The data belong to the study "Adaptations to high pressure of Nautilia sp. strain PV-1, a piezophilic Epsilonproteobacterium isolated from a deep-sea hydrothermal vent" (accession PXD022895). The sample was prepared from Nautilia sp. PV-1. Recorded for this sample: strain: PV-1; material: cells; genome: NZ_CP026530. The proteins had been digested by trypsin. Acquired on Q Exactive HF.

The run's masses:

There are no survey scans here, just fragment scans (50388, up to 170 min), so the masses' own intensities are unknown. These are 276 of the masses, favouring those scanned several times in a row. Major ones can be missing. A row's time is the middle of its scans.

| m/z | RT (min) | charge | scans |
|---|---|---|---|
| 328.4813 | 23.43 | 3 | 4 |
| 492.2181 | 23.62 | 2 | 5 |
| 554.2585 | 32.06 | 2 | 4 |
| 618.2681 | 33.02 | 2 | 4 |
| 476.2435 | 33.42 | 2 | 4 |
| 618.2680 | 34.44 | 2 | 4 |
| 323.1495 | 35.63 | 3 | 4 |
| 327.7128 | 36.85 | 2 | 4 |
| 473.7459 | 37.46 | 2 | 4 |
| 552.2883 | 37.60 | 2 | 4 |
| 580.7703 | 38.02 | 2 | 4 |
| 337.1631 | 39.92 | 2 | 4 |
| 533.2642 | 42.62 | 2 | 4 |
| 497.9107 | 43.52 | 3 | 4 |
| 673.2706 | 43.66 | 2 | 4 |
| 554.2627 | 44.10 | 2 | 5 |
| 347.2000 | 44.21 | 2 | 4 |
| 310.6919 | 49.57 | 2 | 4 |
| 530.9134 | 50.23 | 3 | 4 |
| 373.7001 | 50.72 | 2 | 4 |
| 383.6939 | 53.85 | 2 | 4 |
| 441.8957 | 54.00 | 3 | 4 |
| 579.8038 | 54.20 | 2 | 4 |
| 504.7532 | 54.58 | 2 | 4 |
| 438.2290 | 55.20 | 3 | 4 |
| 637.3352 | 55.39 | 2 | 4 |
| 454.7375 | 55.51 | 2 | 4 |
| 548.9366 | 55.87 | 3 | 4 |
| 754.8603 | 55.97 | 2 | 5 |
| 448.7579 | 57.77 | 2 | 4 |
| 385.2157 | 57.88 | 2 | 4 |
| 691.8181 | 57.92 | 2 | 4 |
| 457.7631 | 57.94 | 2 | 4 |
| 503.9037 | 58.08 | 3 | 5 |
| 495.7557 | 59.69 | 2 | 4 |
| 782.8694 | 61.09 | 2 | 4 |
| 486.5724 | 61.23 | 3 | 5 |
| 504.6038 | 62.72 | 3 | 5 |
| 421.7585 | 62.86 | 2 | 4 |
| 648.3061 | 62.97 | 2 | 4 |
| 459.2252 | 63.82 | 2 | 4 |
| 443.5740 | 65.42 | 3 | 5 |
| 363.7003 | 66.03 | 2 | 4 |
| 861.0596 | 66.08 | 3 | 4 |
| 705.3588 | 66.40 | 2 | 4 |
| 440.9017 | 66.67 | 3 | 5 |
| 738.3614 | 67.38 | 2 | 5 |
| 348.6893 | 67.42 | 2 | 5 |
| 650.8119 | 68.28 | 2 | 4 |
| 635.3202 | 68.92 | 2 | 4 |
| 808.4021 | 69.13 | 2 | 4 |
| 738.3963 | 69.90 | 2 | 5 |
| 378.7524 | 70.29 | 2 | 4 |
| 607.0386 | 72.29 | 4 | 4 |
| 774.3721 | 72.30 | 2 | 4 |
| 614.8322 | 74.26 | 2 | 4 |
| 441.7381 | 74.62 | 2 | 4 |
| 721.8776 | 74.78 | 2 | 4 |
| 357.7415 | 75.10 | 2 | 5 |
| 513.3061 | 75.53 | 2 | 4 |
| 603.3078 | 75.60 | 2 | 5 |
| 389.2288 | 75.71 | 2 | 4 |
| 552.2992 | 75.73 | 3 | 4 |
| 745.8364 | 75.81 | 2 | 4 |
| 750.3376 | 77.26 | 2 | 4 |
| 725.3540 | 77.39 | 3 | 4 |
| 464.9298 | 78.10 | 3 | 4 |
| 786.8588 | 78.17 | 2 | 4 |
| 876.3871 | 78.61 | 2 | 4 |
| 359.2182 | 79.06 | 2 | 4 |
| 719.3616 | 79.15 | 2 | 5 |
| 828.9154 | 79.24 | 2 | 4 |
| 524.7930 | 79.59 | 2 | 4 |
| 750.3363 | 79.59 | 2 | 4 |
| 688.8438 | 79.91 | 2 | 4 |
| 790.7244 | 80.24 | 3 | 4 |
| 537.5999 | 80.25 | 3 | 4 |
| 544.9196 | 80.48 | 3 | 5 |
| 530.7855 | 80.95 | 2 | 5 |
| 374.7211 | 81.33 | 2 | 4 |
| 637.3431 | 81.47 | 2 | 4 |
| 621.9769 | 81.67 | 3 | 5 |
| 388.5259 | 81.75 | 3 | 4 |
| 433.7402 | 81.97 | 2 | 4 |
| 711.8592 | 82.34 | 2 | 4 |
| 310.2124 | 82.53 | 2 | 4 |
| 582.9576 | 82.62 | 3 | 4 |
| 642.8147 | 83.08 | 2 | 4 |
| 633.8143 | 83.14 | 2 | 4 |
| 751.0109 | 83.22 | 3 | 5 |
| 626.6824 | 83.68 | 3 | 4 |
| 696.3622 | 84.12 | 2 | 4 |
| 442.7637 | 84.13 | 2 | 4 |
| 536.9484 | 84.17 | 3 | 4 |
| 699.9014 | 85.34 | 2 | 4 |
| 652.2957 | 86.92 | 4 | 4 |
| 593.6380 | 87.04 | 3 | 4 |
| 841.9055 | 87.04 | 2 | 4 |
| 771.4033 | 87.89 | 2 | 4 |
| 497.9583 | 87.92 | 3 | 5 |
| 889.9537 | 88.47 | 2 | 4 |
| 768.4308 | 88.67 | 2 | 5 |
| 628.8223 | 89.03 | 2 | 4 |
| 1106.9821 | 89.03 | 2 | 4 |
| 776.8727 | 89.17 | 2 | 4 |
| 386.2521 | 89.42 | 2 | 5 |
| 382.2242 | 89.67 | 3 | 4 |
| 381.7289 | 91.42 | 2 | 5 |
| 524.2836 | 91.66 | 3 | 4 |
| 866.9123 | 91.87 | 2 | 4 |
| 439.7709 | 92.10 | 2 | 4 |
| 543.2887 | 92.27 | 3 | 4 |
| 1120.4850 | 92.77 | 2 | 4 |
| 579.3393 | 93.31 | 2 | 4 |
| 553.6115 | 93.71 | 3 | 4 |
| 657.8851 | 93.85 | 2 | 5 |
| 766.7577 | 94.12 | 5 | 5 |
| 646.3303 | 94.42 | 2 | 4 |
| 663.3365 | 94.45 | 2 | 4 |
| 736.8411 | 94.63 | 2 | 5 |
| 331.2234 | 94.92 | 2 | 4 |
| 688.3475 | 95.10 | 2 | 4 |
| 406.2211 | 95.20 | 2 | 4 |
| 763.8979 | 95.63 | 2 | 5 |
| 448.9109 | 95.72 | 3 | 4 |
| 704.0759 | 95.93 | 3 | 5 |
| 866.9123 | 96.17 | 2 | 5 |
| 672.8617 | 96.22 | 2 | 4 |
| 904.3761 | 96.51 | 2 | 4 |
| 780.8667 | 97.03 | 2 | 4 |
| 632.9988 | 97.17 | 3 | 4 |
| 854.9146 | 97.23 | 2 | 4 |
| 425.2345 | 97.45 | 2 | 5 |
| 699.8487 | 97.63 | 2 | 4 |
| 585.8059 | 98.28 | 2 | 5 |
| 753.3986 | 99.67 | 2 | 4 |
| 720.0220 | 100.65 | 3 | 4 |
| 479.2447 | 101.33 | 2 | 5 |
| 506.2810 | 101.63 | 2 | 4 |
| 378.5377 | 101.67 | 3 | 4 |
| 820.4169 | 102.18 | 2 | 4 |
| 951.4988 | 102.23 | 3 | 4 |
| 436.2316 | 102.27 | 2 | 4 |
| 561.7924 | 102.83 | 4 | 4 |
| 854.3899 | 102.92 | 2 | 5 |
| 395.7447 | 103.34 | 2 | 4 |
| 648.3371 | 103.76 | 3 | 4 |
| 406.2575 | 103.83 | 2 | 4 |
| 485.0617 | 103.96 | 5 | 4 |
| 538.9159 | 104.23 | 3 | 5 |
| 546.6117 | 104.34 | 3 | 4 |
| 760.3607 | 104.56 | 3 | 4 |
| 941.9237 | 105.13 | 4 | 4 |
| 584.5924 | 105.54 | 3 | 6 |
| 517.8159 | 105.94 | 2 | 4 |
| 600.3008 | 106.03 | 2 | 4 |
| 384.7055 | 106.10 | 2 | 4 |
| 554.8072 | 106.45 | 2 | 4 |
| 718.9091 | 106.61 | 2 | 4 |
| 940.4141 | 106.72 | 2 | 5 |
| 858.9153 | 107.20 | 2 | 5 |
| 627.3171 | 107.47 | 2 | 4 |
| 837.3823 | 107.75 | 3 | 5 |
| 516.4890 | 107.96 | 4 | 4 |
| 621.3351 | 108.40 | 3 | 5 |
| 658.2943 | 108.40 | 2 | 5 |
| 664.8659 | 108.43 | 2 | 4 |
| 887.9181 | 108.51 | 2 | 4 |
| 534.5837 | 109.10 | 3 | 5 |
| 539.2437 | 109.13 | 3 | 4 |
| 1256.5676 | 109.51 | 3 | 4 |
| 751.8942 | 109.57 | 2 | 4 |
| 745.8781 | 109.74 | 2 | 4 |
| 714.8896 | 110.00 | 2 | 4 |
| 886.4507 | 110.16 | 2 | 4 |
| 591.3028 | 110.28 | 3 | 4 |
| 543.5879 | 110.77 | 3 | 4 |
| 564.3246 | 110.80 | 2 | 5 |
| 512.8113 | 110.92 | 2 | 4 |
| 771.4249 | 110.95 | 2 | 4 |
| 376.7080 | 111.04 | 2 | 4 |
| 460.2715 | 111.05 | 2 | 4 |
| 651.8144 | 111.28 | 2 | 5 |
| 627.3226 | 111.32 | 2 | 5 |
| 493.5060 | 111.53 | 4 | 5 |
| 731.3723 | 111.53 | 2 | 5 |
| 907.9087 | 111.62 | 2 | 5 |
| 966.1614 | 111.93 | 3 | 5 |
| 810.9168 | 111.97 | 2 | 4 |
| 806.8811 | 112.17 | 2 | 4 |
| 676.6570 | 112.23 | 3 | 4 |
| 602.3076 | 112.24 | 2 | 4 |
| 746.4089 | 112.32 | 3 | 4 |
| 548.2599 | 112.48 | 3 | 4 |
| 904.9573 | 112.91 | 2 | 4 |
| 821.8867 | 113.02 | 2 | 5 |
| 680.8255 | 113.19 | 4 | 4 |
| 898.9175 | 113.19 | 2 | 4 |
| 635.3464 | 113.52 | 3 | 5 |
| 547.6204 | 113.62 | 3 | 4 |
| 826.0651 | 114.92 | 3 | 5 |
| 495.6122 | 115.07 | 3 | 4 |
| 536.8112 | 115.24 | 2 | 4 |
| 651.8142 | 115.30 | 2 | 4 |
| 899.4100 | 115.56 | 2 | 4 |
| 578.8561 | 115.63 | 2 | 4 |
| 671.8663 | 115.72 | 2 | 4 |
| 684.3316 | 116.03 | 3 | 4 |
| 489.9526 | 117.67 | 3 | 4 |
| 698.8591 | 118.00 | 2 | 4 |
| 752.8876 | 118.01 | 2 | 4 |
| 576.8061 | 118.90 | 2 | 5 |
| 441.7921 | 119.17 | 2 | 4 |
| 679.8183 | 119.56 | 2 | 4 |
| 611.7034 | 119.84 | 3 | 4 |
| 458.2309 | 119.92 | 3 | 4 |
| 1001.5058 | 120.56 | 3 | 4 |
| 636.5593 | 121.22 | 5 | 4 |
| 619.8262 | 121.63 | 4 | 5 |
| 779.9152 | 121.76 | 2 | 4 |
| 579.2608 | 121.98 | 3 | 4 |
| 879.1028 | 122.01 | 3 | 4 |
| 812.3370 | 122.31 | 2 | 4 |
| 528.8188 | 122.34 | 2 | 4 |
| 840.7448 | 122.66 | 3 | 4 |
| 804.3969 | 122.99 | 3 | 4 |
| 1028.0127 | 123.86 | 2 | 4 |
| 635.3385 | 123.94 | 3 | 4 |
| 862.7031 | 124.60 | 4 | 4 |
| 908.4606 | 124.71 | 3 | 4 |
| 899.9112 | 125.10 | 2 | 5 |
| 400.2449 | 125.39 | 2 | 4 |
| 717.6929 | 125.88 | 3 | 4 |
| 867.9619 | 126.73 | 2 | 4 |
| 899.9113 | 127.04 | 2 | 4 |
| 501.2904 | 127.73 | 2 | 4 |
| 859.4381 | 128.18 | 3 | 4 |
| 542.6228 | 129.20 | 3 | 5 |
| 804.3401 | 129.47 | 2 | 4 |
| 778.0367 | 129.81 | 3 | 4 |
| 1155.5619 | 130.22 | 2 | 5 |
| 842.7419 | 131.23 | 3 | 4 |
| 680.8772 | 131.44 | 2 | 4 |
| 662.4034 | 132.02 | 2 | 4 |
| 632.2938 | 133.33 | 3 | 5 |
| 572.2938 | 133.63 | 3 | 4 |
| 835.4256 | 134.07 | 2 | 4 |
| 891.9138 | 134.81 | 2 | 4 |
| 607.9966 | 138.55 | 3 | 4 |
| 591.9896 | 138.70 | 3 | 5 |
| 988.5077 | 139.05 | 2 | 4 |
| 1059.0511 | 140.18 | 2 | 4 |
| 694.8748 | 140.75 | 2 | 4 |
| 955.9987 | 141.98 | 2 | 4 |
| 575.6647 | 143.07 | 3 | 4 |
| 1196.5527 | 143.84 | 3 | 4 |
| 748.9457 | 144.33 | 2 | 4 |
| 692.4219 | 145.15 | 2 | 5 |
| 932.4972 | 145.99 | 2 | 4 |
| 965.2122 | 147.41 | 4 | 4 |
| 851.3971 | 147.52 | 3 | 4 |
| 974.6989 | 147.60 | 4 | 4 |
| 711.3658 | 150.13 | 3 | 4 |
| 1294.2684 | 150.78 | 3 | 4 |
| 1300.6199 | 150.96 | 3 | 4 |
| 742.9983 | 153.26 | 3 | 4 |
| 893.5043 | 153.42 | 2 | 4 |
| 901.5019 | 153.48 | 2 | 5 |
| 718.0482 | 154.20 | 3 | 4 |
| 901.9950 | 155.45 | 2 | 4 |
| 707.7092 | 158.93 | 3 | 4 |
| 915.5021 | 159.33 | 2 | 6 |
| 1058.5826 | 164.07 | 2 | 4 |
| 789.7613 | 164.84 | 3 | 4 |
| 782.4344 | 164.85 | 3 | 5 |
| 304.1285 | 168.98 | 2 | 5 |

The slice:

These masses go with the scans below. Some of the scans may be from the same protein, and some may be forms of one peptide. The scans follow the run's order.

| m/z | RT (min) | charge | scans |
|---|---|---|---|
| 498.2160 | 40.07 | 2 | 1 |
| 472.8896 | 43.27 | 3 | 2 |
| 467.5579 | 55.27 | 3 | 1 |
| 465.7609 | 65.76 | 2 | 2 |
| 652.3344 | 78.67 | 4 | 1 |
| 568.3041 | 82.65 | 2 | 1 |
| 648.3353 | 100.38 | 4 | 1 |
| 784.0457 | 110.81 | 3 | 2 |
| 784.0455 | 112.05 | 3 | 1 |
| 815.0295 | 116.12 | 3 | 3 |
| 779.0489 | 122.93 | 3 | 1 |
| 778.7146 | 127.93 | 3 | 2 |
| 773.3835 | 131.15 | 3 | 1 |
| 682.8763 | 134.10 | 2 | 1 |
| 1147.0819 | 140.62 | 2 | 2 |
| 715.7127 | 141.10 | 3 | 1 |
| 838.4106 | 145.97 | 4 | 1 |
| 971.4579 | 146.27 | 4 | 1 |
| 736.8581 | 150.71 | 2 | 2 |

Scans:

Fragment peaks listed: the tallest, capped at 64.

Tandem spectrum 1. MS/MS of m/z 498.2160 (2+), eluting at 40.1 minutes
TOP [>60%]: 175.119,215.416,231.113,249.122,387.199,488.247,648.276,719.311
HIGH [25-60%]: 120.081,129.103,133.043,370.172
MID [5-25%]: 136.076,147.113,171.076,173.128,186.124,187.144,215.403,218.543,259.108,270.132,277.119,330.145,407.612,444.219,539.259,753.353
Possible identities:
- EFAC(cam)TPDR, 99%
Source protein: PorB subunit of pyruvate:flavodoxin oxidoreductase (NAMH_0243, B9L7Q9, Nautilia profundicola)
What each peak is:
m/z 120.081: F immonium
m/z 133.043: C(cam) immonium
m/z 175.119: y1+
m/z 249.122: a2+
m/z 259.108: b2-H2O+
m/z 277.119: b2+
m/z 330.145: b3-H2O+
m/z 370.172: y3-NH3+
m/z 387.199: y3+
m/z 488.247: y4+
m/z 648.276: y5+
m/z 719.311: y6+

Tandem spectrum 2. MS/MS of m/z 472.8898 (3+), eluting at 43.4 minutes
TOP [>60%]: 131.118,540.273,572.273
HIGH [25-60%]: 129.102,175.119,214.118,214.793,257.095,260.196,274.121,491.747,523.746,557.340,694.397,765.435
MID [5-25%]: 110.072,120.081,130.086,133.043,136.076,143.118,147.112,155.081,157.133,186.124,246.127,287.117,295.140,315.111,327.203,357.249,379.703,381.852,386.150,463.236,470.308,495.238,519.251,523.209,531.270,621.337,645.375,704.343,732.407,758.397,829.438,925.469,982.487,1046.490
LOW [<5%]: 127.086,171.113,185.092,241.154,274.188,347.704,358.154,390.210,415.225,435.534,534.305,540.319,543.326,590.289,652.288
Possible identities:
- LC(cam)PGC(cam)AHSM(ox)IVR, 99%
Source protein: PorB subunit of pyruvate:flavodoxin oxidoreductase (NAMH_0243, B9L7Q9, Nautilia profundicola)
What each peak is:
m/z 110.072: H immonium
m/z 133.043: C(cam) immonium
m/z 175.119: y1+
m/z 246.127: a2+
m/z 274.121: b2+
m/z 274.188: y2+
m/z 315.111: internal C(cam)PG
m/z 347.704: y6-CH4SO++
m/z 379.703: y6++
m/z 381.852: y10+++
m/z 386.150: internal PGC(cam)A
m/z 415.225: y7++
m/z 463.236: y8-CH4SO++
m/z 470.308: y4-CH4SO+
m/z 491.747: y9-CH4SO++
m/z 495.238: y8++
m/z 523.209: internal PGC(cam)AH
m/z 523.746: y9++
m/z 534.305: y4+
m/z 540.273: y10-CH4SO++
m/z 557.340: y5-CH4SO+
m/z 572.273: y10++
m/z 621.337: y5+
m/z 652.288: y11++
m/z 694.397: y6-CH4SO+
m/z 758.397: y6+
m/z 765.435: y7-CH4SO+
m/z 829.438: y7+
m/z 925.469: y8-CH4SO+
m/z 982.487: y9-CH4SO+
m/z 1046.490: y9+

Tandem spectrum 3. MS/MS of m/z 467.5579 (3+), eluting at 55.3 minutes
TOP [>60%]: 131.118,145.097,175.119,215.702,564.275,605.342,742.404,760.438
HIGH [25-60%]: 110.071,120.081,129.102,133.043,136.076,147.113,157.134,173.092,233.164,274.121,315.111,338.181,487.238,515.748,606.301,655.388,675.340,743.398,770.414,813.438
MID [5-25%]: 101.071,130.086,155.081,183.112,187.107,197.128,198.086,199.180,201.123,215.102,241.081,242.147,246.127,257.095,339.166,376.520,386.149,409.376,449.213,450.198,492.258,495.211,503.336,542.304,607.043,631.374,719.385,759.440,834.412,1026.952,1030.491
Relative to scan 2, this peptide measures about 16.00 Da lighter. The peaks in common include that scan's b2+ and y1+. Moved by the same mass, divided by the ion's charge: scan 2's y5+ to 605.342, y6+ to 742.404, y7+ to 813.438, y8++ to 487.238, y9+ to 1030.491.
Possible identities:
- LC(cam)PGC(cam)AHSMIVR, 99%
Source protein: PorB subunit of pyruvate:flavodoxin oxidoreductase (NAMH_0243, B9L7Q9, Nautilia profundicola)
What each peak is:
m/z 110.071: H immonium
m/z 133.043: C(cam) immonium
m/z 175.119: y1+
m/z 246.127: a2+
m/z 274.121: b2+
m/z 315.111: internal C(cam)PG
m/z 376.520: y10+++
m/z 386.149: internal PGC(cam)A
m/z 487.238: y8++
m/z 515.748: y9++
m/z 564.275: y10++
m/z 605.342: y5+
m/z 742.404: y6+
m/z 813.438: y7+
m/z 1030.491: y9+

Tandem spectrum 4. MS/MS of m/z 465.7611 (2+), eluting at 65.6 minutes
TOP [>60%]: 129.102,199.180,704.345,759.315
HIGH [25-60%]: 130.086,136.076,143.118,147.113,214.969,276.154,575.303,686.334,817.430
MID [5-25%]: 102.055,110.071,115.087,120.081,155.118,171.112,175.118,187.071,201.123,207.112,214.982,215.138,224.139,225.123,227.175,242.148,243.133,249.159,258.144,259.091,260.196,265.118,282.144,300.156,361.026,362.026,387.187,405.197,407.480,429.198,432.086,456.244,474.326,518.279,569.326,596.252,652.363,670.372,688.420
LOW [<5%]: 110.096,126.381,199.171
Possible identities:
- LLEGLEEK, 99%
Source protein: Phosphoserine phosphatase (serB, B9LA50, Nautilia profundicola)
What each peak is:
m/z 102.055: E immonium
m/z 129.102: y1-H2O+
m/z 130.086: y1-NH3+
m/z 143.118: internal GL-CO
m/z 147.113: y1+
m/z 171.112: internal GL
m/z 187.071: internal EG
m/z 199.180: a2+
m/z 215.138: internal LE-CO
m/z 225.123: internal LE-H2O
m/z 227.175: b2+
m/z 243.133: internal LE
m/z 258.144: y2-H2O+
m/z 259.091: internal EE
m/z 276.154: y2+
m/z 282.144: internal LEG-H2O
m/z 300.156: internal LEG
m/z 387.187: y3-H2O+
m/z 405.197: y3+
m/z 429.198: internal EGLE
m/z 518.279: y4+
m/z 575.303: y5+
m/z 686.334: y6-H2O+
m/z 704.345: y6+
m/z 817.430: y7+

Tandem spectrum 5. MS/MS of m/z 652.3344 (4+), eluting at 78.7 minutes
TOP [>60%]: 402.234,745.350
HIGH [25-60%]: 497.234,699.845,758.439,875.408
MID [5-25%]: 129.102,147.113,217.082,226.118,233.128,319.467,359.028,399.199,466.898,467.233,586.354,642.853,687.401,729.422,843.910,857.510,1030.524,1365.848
Possible identities:
- KKDLTM(ox)IM(ox)AAHGC(cam)PYVATAIPGTK, 90%
Source protein: PorB subunit of pyruvate:flavodoxin oxidoreductase (NAMH_0243, B9L7Q9, Nautilia profundicola)
What each peak is:
m/z 129.102: b2++
m/z 147.113: y1+
m/z 402.234: y4+
m/z 497.234: b13+++
m/z 586.354: b5+
m/z 687.401: y7+
m/z 745.350: b13++
m/z 758.439: y8+
m/z 857.510: y9+
m/z 875.408: b15++

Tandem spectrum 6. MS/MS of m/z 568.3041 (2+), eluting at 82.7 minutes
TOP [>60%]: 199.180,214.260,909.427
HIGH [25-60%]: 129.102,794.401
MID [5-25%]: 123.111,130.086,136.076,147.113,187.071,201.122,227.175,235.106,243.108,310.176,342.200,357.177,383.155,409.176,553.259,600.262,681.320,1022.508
Possible identities:
- LLDLQNEYK, 99%
Source protein: Septum formation initiator (NAMH_0278, B9L7U4, Nautilia profundicola)
What each peak is:
m/z 129.102: y1-H2O+
m/z 130.086: y1-NH3+
m/z 136.076: Y immonium
m/z 147.113: y1+
m/z 199.180: a2+
m/z 227.175: b2+
m/z 243.108: internal QN
m/z 310.176: y2+
m/z 342.200: b3+
m/z 357.177: internal DLQ
m/z 553.259: y4+
m/z 681.320: y5+
m/z 794.401: y6+
m/z 909.427: y7+
m/z 1022.508: y8+

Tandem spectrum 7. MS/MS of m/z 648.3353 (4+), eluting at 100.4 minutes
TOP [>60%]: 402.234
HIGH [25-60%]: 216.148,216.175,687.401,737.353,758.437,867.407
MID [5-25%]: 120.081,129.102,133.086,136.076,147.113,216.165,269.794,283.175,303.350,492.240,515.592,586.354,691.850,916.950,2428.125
Possible identities:
- KKDLTMIM(ox)AAHGC(cam)PYVATAIPGTK, 45%
- KKDLTM(ox)IMAAHGC(cam)PYVATAIPGTK, 45%
These differ only in where the modification sits.
Source protein: PorB subunit of pyruvate:flavodoxin oxidoreductase (NAMH_0243, B9L7Q9, Nautilia profundicola)
What each peak is under the best match:
m/z 129.102: b2++
m/z 136.076: Y immonium
m/z 147.113: y1+
m/z 402.234: y4+
m/z 586.354: b5+
m/z 687.401: y7+
m/z 737.353: b13++
m/z 758.437: y8+
m/z 867.407: b15++
m/z 916.950: b16++

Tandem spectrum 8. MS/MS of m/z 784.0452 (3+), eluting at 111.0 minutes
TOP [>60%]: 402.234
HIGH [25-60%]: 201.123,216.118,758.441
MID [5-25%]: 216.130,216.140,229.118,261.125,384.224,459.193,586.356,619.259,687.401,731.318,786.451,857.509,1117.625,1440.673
Compared with scan 5, the neutral mass is about 256.19 Da lighter. Recurring here: scan 5's y4+, y7+, y8+ and y9+.
Possible identities:
- DLTM(ox)IM(ox)AAHGC(cam)PYVATAIPGTK, 90%
Source protein: PorB subunit of pyruvate:flavodoxin oxidoreductase (NAMH_0243, B9L7Q9, Nautilia profundicola)
What each peak is:
m/z 201.123: a2+
m/z 229.118: b2+
m/z 261.125: internal M(ox)I
m/z 384.224: y4-H2O+
m/z 402.234: y4+
m/z 459.193: b4-H2O+
m/z 586.356: y6+
m/z 687.401: y7+
m/z 758.441: y8+
m/z 857.509: y9+
m/z 1117.625: y11+

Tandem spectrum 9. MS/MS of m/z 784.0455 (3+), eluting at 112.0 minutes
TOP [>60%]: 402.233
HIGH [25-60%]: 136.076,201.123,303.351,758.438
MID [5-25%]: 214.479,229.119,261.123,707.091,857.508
The same precursor as scan 8. The peaks in common include scan 8's b2+, y4+, y8+ and y9+.
Possible identities:
- DLTM(ox)IM(ox)AAHGC(cam)PYVATAIPGTK, 60%
- other, 40%
Source protein: PorB subunit of pyruvate:flavodoxin oxidoreductase (NAMH_0243, B9L7Q9, Nautilia profundicola), if the peptide is right
What each peak is:
m/z 136.076: Y immonium
m/z 201.123: a2+
m/z 229.119: b2+
m/z 261.123: internal PY
m/z 402.233: y4+
m/z 758.438: y8+
m/z 857.508: y9+

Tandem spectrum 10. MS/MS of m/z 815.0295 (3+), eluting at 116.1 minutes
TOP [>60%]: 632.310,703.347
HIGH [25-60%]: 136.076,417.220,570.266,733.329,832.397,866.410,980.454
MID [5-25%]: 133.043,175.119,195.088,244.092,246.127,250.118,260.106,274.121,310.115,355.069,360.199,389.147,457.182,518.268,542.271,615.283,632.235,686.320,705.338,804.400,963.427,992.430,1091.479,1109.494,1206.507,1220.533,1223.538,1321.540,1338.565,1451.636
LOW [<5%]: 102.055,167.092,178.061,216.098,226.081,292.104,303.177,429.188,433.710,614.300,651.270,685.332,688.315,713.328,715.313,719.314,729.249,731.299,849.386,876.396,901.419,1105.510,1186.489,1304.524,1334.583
Possible identities:
- GHDFLYVC(cam)LDNENYANTGGQR, 99%
Source protein: PorB subunit of pyruvate:flavodoxin oxidoreductase (NAMH_0243, B9L7Q9, Nautilia profundicola)
What each peak is:
m/z 102.055: E immonium
m/z 133.043: C(cam) immonium
m/z 136.076: Y immonium
m/z 167.092: a2+
m/z 175.119: y1+
m/z 195.088: b2+
m/z 216.098: internal NT
m/z 226.081: internal NE-H2O
m/z 244.092: internal NE
m/z 246.127: internal C(cam)L-CO
m/z 260.106: internal VC(cam)
m/z 274.121: internal C(cam)L
m/z 292.104: b3-H2O+
m/z 303.177: y2+
m/z 310.115: b3+
m/z 360.199: y3+
m/z 389.147: internal C(cam)LD
m/z 417.220: y4+
m/z 429.188: a4+
m/z 433.710: y8++
m/z 457.182: b4+
m/z 518.268: y5+
m/z 542.271: a5+
m/z 570.266: b5+
m/z 614.300: y6-H2O+
m/z 615.283: y6-NH3+
m/z 632.310: y6+
m/z 685.332: y7-H2O+
m/z 686.320: y7-NH3+
m/z 703.347: y7+
m/z 705.338: a6+
m/z 715.313: b6-H2O+
m/z 733.329: b6+
m/z 804.400: a7+
m/z 832.397: b7+
m/z 849.386: y8-NH3+
m/z 866.410: y8+
m/z 980.454: y9+
m/z 992.430: b8+
m/z 1091.479: y10-H2O+
m/z 1105.510: b9+
m/z 1109.494: y10+
m/z 1206.507: y11-NH3+
m/z 1220.533: b10+
m/z 1223.538: y11+
m/z 1321.540: y12-NH3+
m/z 1334.583: b11+
m/z 1338.565: y12+
m/z 1451.636: y13+

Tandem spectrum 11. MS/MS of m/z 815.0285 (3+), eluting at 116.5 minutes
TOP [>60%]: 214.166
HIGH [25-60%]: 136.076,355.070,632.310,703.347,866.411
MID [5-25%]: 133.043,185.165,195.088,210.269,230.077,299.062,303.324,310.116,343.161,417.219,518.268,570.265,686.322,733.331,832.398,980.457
Same precursor as scan 10 and at about the same time. Shared peaks include scan 10's b6+, b7+, y4+, y5+, y6+, y7+, y8+ and y9+.
Possible identities:
- GHDFLYVC(cam)LDNENYANTGGQR, 99%
Source protein: PorB subunit of pyruvate:flavodoxin oxidoreductase (NAMH_0243, B9L7Q9, Nautilia profundicola)
What each peak is:
m/z 133.043: C(cam) immonium
m/z 136.076: Y immonium
m/z 195.088: b2+
m/z 230.077: internal DN
m/z 310.116: b3+
m/z 343.161: internal LDN
m/z 417.219: y4+
m/z 518.268: y5+
m/z 570.265: b5+
m/z 632.310: y6+
m/z 686.322: y7-NH3+
m/z 703.347: y7+
m/z 733.331: b6+
m/z 832.398: b7+
m/z 866.411: y8+
m/z 980.457: y9+

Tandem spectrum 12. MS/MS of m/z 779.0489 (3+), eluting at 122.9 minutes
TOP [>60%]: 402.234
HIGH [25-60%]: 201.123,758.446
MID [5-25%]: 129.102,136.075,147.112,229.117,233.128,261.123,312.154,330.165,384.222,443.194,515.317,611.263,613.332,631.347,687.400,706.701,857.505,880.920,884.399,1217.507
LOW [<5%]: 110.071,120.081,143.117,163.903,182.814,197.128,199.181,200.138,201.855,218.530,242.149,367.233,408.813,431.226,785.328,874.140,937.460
Possible identities:
- DLTMIM(ox)AAHGC(cam)PYVATAIPGTK as its M+1 isotope, 98%
Source protein: PorB subunit of pyruvate:flavodoxin oxidoreductase (NAMH_0243, B9L7Q9, Nautilia profundicola)
What each peak is:
m/z 110.071: H immonium
m/z 129.102: y1-H2O+
m/z 136.075: Y immonium
m/z 147.112: y1+
m/z 201.123: a2+
m/z 229.117: b2+
m/z 261.123: internal IM(ox)
m/z 312.154: b3-H2O+
m/z 330.165: b3+
m/z 384.222: y4-H2O+
m/z 402.234: y4+
m/z 431.226: internal PYVA
m/z 443.194: b4-H2O+
m/z 515.317: y5+
m/z 687.400: y7+
m/z 857.505: y9+
m/z 880.920: y17++
m/z 937.460: y18++
m/z 1217.507: b11+

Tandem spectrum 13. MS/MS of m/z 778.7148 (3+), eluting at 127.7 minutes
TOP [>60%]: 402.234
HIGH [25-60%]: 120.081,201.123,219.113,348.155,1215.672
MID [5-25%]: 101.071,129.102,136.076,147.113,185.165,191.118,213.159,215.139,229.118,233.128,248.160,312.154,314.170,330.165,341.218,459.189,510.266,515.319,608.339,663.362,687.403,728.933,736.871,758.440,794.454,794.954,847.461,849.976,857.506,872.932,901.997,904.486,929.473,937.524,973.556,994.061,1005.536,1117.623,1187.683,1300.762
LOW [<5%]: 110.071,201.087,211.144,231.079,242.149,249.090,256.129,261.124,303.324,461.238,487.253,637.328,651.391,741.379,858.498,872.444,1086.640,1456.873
Compared with scan 8, this peptide measures about 15.99 Da lighter. Shared peaks include scan 8's b2+, y4+, y7+, y8+, y9+ and y11+.
Possible identities:
- DLTM(ox)IMAAHGC(cam)PYVATAIPGTK, 99%
Source protein: PorB subunit of pyruvate:flavodoxin oxidoreductase (NAMH_0243, B9L7Q9, Nautilia profundicola)
What each peak is:
m/z 110.071: H immonium
m/z 129.102: y1-H2O+
m/z 136.076: Y immonium
m/z 147.113: y1+
m/z 201.123: a2+
m/z 229.118: b2+
m/z 248.160: y2+
m/z 256.129: internal PGT
m/z 312.154: b3-H2O+
m/z 330.165: b3+
m/z 402.234: y4+
m/z 459.189: b4-H2O+
m/z 515.319: y5+
m/z 687.403: y7+
m/z 758.440: y8+
m/z 857.506: y9+
m/z 872.932: y17++
m/z 929.473: y18++
m/z 1117.623: y11+

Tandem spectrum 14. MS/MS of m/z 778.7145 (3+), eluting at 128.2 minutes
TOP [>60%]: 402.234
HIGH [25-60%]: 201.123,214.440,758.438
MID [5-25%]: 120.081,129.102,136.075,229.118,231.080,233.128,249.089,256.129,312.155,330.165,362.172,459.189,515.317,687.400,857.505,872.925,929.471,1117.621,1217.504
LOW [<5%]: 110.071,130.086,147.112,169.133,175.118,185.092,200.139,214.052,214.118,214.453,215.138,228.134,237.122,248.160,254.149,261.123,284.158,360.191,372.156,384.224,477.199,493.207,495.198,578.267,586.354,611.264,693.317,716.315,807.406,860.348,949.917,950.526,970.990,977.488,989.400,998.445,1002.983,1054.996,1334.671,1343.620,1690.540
The same precursor as scan 13. The peaks in common include that scan's y4+, y5+, y7+, y8+, y9+, y11+, y17++ and y18++.
Possible identities:
- DLTM(ox)IMAAHGC(cam)PYVATAIPGTK, 99%
Source protein: PorB subunit of pyruvate:flavodoxin oxidoreductase (NAMH_0243, B9L7Q9, Nautilia profundicola)
What each peak is:
m/z 110.071: H immonium
m/z 129.102: y1-H2O+
m/z 130.086: y1-NH3+
m/z 136.075: Y immonium
m/z 147.112: y1+
m/z 201.123: a2+
m/z 215.138: internal LT
m/z 229.118: b2+
m/z 231.080: internal TM(ox)-H2O
m/z 248.160: y2+
m/z 249.089: internal TM(ox)
m/z 256.129: internal PGT
m/z 261.123: internal M(ox)I
m/z 312.155: b3-H2O+
m/z 330.165: b3+
m/z 360.191: internal PYV
m/z 362.172: internal LTM(ox)
m/z 384.224: y4-H2O+
m/z 402.234: y4+
m/z 459.189: b4-H2O+
m/z 477.199: b4+
m/z 515.317: y5+
m/z 586.354: y6+
m/z 687.400: y7+
m/z 758.438: y8+
m/z 807.406: y16++
m/z 857.505: y9+
m/z 872.925: y17++
m/z 929.471: y18++
m/z 970.990: y19-CH4SO++
m/z 1002.983: y19++
m/z 1117.621: y11+
m/z 1217.504: b11+
m/z 1334.671: y13+

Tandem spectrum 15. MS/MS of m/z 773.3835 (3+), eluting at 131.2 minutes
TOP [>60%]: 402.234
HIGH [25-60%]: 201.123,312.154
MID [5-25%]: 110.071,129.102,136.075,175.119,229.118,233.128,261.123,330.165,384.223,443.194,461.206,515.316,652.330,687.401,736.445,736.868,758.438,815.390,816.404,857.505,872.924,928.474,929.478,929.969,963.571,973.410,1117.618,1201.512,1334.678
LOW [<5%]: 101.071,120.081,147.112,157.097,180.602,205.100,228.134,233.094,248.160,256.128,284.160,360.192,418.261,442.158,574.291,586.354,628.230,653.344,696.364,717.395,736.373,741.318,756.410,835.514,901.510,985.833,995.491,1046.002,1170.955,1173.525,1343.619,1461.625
Against scan 14, the neutral mass is about 15.99 Da lighter. The peaks in common include that scan's y5+, y6+, y7+, y8+, y9+, y11+, y13+ and y17++. Moved by the same mass: scan 14's b4+ to 461.206, b11+ to 1201.512.
Possible identities:
- DLTMIMAAHGC(cam)PYVATAIPGTK, 99%
Source protein: PorB subunit of pyruvate:flavodoxin oxidoreductase (NAMH_0243, B9L7Q9, Nautilia profundicola)
What each peak is:
m/z 110.071: H immonium
m/z 129.102: y1-H2O+
m/z 136.075: Y immonium
m/z 147.112: y1+
m/z 201.123: a2+
m/z 205.100: internal TM-CO
m/z 229.118: b2+
m/z 233.094: internal TM
m/z 233.128: internal PY-CO
m/z 248.160: y2+
m/z 256.128: internal PGT
m/z 261.123: internal PY
m/z 312.154: b3-H2O+
m/z 330.165: b3+
m/z 360.192: internal PYV
m/z 384.223: y4-H2O+
m/z 402.234: y4+
m/z 443.194: b4-H2O+
m/z 461.206: b4+
m/z 515.316: y5+
m/z 574.291: b5+
m/z 586.354: y6+
m/z 687.401: y7+
m/z 736.373: y14++
m/z 758.438: y8+
m/z 857.505: y9+
m/z 872.924: y17++
m/z 1117.618: y11+
m/z 1173.525: a11+
m/z 1201.512: b11+
m/z 1334.678: y13+
m/z 1461.625: b13+

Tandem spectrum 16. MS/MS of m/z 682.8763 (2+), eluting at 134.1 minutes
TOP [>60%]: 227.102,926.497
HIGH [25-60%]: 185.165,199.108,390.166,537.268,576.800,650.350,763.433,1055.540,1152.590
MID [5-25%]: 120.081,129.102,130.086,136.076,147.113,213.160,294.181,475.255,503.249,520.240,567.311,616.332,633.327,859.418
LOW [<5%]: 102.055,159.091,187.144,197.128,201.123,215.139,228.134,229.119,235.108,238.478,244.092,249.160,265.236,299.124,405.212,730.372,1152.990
Possible identities:
- IVPEYIINEFK, 99%
Source protein: phosphoribosylglycinamide formyltransferase 1 (NAMH_0284, B9L7V0, Nautilia profundicola)
What each peak is:
m/z 102.055: E immonium
m/z 120.081: F immonium
m/z 129.102: y1-H2O+
m/z 130.086: y1-NH3+
m/z 136.076: Y immonium
m/z 147.113: y1+
m/z 185.165: a2+
m/z 197.128: internal VP
m/z 199.108: internal PE-CO
m/z 213.160: b2+
m/z 227.102: internal PE
m/z 228.134: internal IN
m/z 244.092: internal NE
m/z 294.181: y2+
m/z 390.166: internal PEY
m/z 405.212: y3-H2O+
m/z 503.249: internal PEYI
m/z 520.240: y4-NH3+
m/z 537.268: y4+
m/z 576.800: y9++
m/z 616.332: internal PEYII
m/z 633.327: y5-NH3+
m/z 650.350: y5+
m/z 730.372: internal PEYIIN
m/z 763.433: y6+
m/z 926.497: y7+
m/z 1055.540: y8+
m/z 1152.590: y9+

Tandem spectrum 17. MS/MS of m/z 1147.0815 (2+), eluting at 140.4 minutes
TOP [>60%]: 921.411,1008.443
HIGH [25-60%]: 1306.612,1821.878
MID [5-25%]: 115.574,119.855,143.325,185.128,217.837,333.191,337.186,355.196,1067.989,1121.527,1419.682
Possible identities:
- AISTVGPTFINALSPC(cam)TTEWK, 90%
Source protein: PorB subunit of pyruvate:flavodoxin oxidoreductase (NAMH_0243, B9L7Q9, Nautilia profundicola)
What each peak is:
m/z 185.128: b2+
m/z 333.191: y2+
m/z 355.196: b4-H2O+
m/z 921.411: y7+
m/z 1008.443: y8+
m/z 1121.527: y9+
m/z 1306.612: y11+
m/z 1419.682: y12+
m/z 1821.878: y16+

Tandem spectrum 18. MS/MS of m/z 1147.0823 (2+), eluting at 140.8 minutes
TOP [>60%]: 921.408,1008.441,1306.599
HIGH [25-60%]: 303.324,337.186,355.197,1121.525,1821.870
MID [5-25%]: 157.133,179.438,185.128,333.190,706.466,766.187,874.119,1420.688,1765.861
Same precursor as scan 17 and at about the same time. Shared peaks include that scan's b2+, y2+, y7+, y8+, y9+, y11+ and y16+.
Possible identities:
- AISTVGPTFINALSPC(cam)TTEWK, 90%
Source protein: PorB subunit of pyruvate:flavodoxin oxidoreductase (NAMH_0243, B9L7Q9, Nautilia profundicola)
What each peak is:
m/z 157.133: a2+
m/z 185.128: b2+
m/z 333.190: y2+
m/z 355.197: b4-H2O+
m/z 921.408: y7+
m/z 1008.441: y8+
m/z 1121.525: y9+
m/z 1306.599: y11+
m/z 1821.870: y16+

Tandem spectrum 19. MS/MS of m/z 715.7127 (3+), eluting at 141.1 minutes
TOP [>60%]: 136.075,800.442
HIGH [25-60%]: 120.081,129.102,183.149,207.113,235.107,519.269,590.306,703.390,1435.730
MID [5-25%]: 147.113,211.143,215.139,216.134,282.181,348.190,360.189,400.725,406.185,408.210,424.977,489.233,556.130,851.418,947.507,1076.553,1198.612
Possible identities:
- YAIFSKPYVEFPLAIAC(cam)R, 99%
Source protein: diguanylate cyclase (NAMH_0228, B9L7P4, Nautilia profundicola)
What each peak is:
m/z 120.081: F immonium
m/z 136.075: Y immonium
m/z 183.149: internal PL-CO
m/z 207.113: a2+
m/z 211.143: internal PL
m/z 216.134: internal SK
m/z 235.107: b2+
m/z 282.181: internal PLA
m/z 348.190: b3+
m/z 360.189: internal PYV
m/z 400.725: y7++
m/z 406.185: y3+
m/z 489.233: internal PYVE
m/z 519.269: y4+
m/z 590.306: y5+
m/z 703.390: y6+
m/z 800.442: y7+
m/z 947.507: y8+
m/z 1076.553: y9+
m/z 1198.612: b10+
m/z 1435.730: y12+

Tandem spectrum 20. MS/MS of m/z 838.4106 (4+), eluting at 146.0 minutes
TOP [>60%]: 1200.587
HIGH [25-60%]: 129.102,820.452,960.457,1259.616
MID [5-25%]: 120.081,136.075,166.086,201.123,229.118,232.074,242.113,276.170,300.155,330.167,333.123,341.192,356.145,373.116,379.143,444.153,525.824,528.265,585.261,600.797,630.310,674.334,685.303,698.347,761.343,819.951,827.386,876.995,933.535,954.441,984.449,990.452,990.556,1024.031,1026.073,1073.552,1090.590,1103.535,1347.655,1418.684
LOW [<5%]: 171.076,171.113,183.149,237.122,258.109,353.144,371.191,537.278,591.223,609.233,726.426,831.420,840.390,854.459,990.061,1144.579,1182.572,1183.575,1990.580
Possible identities:
- FKPEETVEIADLAVETC(cam)AFPLYEIEDGHK, 99%
Source protein: PorB subunit of pyruvate:flavodoxin oxidoreductase (NAMH_0243, B9L7Q9, Nautilia profundicola)
What each peak is:
m/z 120.081: F immonium
m/z 129.102: y1-H2O+
m/z 136.075: Y immonium
m/z 171.113: internal AV
m/z 201.123: internal TV
m/z 229.118: internal VE
m/z 232.074: internal C(cam)A
m/z 276.170: b2+
m/z 300.155: internal IAD
m/z 330.167: internal ETV
m/z 333.123: internal TC(cam)A
m/z 341.192: y3+
m/z 356.145: internal PEE
m/z 371.191: internal ADLA
m/z 379.143: internal C(cam)AF
m/z 537.278: b9++
m/z 585.261: y5+
m/z 600.797: y10++
m/z 630.310: b11++
m/z 674.334: y11++
m/z 685.303: internal PEETVE
m/z 698.347: y6+
m/z 827.386: y7+
m/z 831.420: b7+
m/z 840.390: y14++
m/z 954.441: y16++
m/z 960.457: b8+
m/z 990.452: y8+
m/z 1073.552: b9+
m/z 1103.535: y9+
m/z 1144.579: b10+
m/z 1182.572: y10-H2O+
m/z 1183.575: y10-NH3+
m/z 1200.587: y10+
m/z 1259.616: b11+
m/z 1347.655: y11+
m/z 1418.684: y12+

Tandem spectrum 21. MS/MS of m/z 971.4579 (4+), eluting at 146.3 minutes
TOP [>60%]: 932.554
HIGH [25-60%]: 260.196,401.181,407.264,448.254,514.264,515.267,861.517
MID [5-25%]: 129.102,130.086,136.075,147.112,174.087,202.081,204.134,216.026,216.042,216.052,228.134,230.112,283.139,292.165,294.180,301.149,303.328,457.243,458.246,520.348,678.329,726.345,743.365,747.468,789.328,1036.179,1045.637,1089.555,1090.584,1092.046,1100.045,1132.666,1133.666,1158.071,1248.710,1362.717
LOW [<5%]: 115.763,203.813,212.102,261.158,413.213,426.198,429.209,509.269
Possible identities: no peptide assigned

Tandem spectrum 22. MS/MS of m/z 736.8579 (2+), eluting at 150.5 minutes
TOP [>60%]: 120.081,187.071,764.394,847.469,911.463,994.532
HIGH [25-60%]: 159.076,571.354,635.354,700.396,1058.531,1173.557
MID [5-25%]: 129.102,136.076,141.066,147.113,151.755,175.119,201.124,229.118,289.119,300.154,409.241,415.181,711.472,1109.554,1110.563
Possible identities:
- GELDFFESLIM(ox)R, 99%
Source protein: Phosphoserine phosphatase (serB, B9LA50, Nautilia profundicola)
What each peak is:
m/z 120.081: F immonium
m/z 159.076: a2+
m/z 175.119: y1+
m/z 187.071: b2+
m/z 201.124: internal SL
m/z 229.118: internal LD
m/z 300.154: b3+
m/z 415.181: b4+
m/z 571.354: y5-CH4SO+
m/z 635.354: y5+
m/z 700.396: y6-CH4SO+
m/z 764.394: y6+
m/z 847.469: y7-CH4SO+
m/z 911.463: y7+
m/z 994.532: y8-CH4SO+
m/z 1058.531: y8+
m/z 1109.554: y9-CH4SO+
m/z 1110.563: y9-CH4SO+ isotope
m/z 1173.557: y9+

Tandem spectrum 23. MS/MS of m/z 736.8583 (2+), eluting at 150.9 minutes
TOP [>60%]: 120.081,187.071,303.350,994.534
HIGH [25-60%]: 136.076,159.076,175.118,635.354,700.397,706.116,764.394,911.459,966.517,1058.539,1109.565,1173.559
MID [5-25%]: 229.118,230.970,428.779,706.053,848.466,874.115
The same precursor as scan 22 and at about the same time. The peaks in common include that scan's b2+, y1+, y5+, y6+, y7+, y8+ and y9+.
Possible identities:
- GELDFFESLIM(ox)R, 99%
Source protein: Phosphoserine phosphatase (serB, B9LA50, Nautilia profundicola)
What each peak is:
m/z 120.081: F immonium
m/z 159.076: a2+
m/z 175.118: y1+
m/z 187.071: b2+
m/z 229.118: internal LD
m/z 635.354: y5+
m/z 700.397: y6-CH4SO+
m/z 764.394: y6+
m/z 911.459: y7+
m/z 994.534: y8-CH4SO+
m/z 1058.539: y8+
m/z 1109.565: y9-CH4SO+
m/z 1173.559: y9+

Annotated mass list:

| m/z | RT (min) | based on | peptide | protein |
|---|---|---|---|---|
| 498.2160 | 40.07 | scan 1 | EFAC(cam)TPDR | PorB subunit of pyruvate:flavodoxin oxidoreductase (B9L7Q9) |
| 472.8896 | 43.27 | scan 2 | LC(cam)PGC(cam)AHSM(ox)IVR | PorB subunit of pyruvate:flavodoxin oxidoreductase (B9L7Q9) |
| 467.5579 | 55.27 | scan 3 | LC(cam)PGC(cam)AHSMIVR | PorB subunit of pyruvate:flavodoxin oxidoreductase (B9L7Q9) |
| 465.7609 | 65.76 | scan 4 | LLEGLEEK | serB |
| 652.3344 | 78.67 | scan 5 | KKDLTM(ox)IM(ox)AAHGC(cam)PYVATAIPGTK | PorB subunit of pyruvate:flavodoxin oxidoreductase (B9L7Q9) |
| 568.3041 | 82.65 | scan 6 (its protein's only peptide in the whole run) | LLDLQNEYK | Septum formation initiator (B9L7U4) (rests on one peptide) |
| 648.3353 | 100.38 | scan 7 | KKDLTMIM(ox)AAHGC(cam)PYVATAIPGTK (site uncertain) | PorB subunit of pyruvate:flavodoxin oxidoreductase (B9L7Q9) |
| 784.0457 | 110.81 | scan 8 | DLTM(ox)IM(ox)AAHGC(cam)PYVATAIPGTK | PorB subunit of pyruvate:flavodoxin oxidoreductase (B9L7Q9) |
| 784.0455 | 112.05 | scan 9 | DLTM(ox)IM(ox)AAHGC(cam)PYVATAIPGTK (uncertain) | PorB subunit of pyruvate:flavodoxin oxidoreductase (B9L7Q9), if the peptide is right |
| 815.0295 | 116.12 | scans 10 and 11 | GHDFLYVC(cam)LDNENYANTGGQR | PorB subunit of pyruvate:flavodoxin oxidoreductase (B9L7Q9) |
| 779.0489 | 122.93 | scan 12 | DLTMIM(ox)AAHGC(cam)PYVATAIPGTK as its M+1 isotope | PorB subunit of pyruvate:flavodoxin oxidoreductase (B9L7Q9) |
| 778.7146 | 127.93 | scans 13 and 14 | DLTM(ox)IMAAHGC(cam)PYVATAIPGTK | PorB subunit of pyruvate:flavodoxin oxidoreductase (B9L7Q9) |
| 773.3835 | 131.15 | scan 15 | DLTMIMAAHGC(cam)PYVATAIPGTK | PorB subunit of pyruvate:flavodoxin oxidoreductase (B9L7Q9) |
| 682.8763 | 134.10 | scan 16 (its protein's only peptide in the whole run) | IVPEYIINEFK | phosphoribosylglycinamide formyltransferase 1 (B9L7V0) (rests on one peptide) |
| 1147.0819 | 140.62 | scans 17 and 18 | AISTVGPTFINALSPC(cam)TTEWK | PorB subunit of pyruvate:flavodoxin oxidoreductase (B9L7Q9) |
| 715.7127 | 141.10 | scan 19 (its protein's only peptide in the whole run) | YAIFSKPYVEFPLAIAC(cam)R | diguanylate cyclase (B9L7P4) (rests on one peptide) |
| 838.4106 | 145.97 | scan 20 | FKPEETVEIADLAVETC(cam)AFPLYEIEDGHK | PorB subunit of pyruvate:flavodoxin oxidoreductase (B9L7Q9) |
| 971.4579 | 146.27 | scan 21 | no label | - |
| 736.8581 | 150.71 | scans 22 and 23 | GELDFFESLIM(ox)R | serB |

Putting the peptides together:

- Scans 1, 2, 3, 5, 7, 8, 10, 11, 12, 13, 14, 15, 17, 18 and 20: 7 peptides of PorB subunit of pyruvate:flavodoxin oxidoreductase (NAMH_0243, B9L7Q9, Nautilia profundicola). These scans cover residues 9-16, 23-34, 130-150, 176-199 and 211-260 of its 317 residues. Scan 9 may belong here too.
- Scans 4, 22 and 23: 2 peptides of Phosphoserine phosphatase (serB, B9LA50, Nautilia profundicola). These scans cover residues 41-52 and 55-62 of its 206 residues.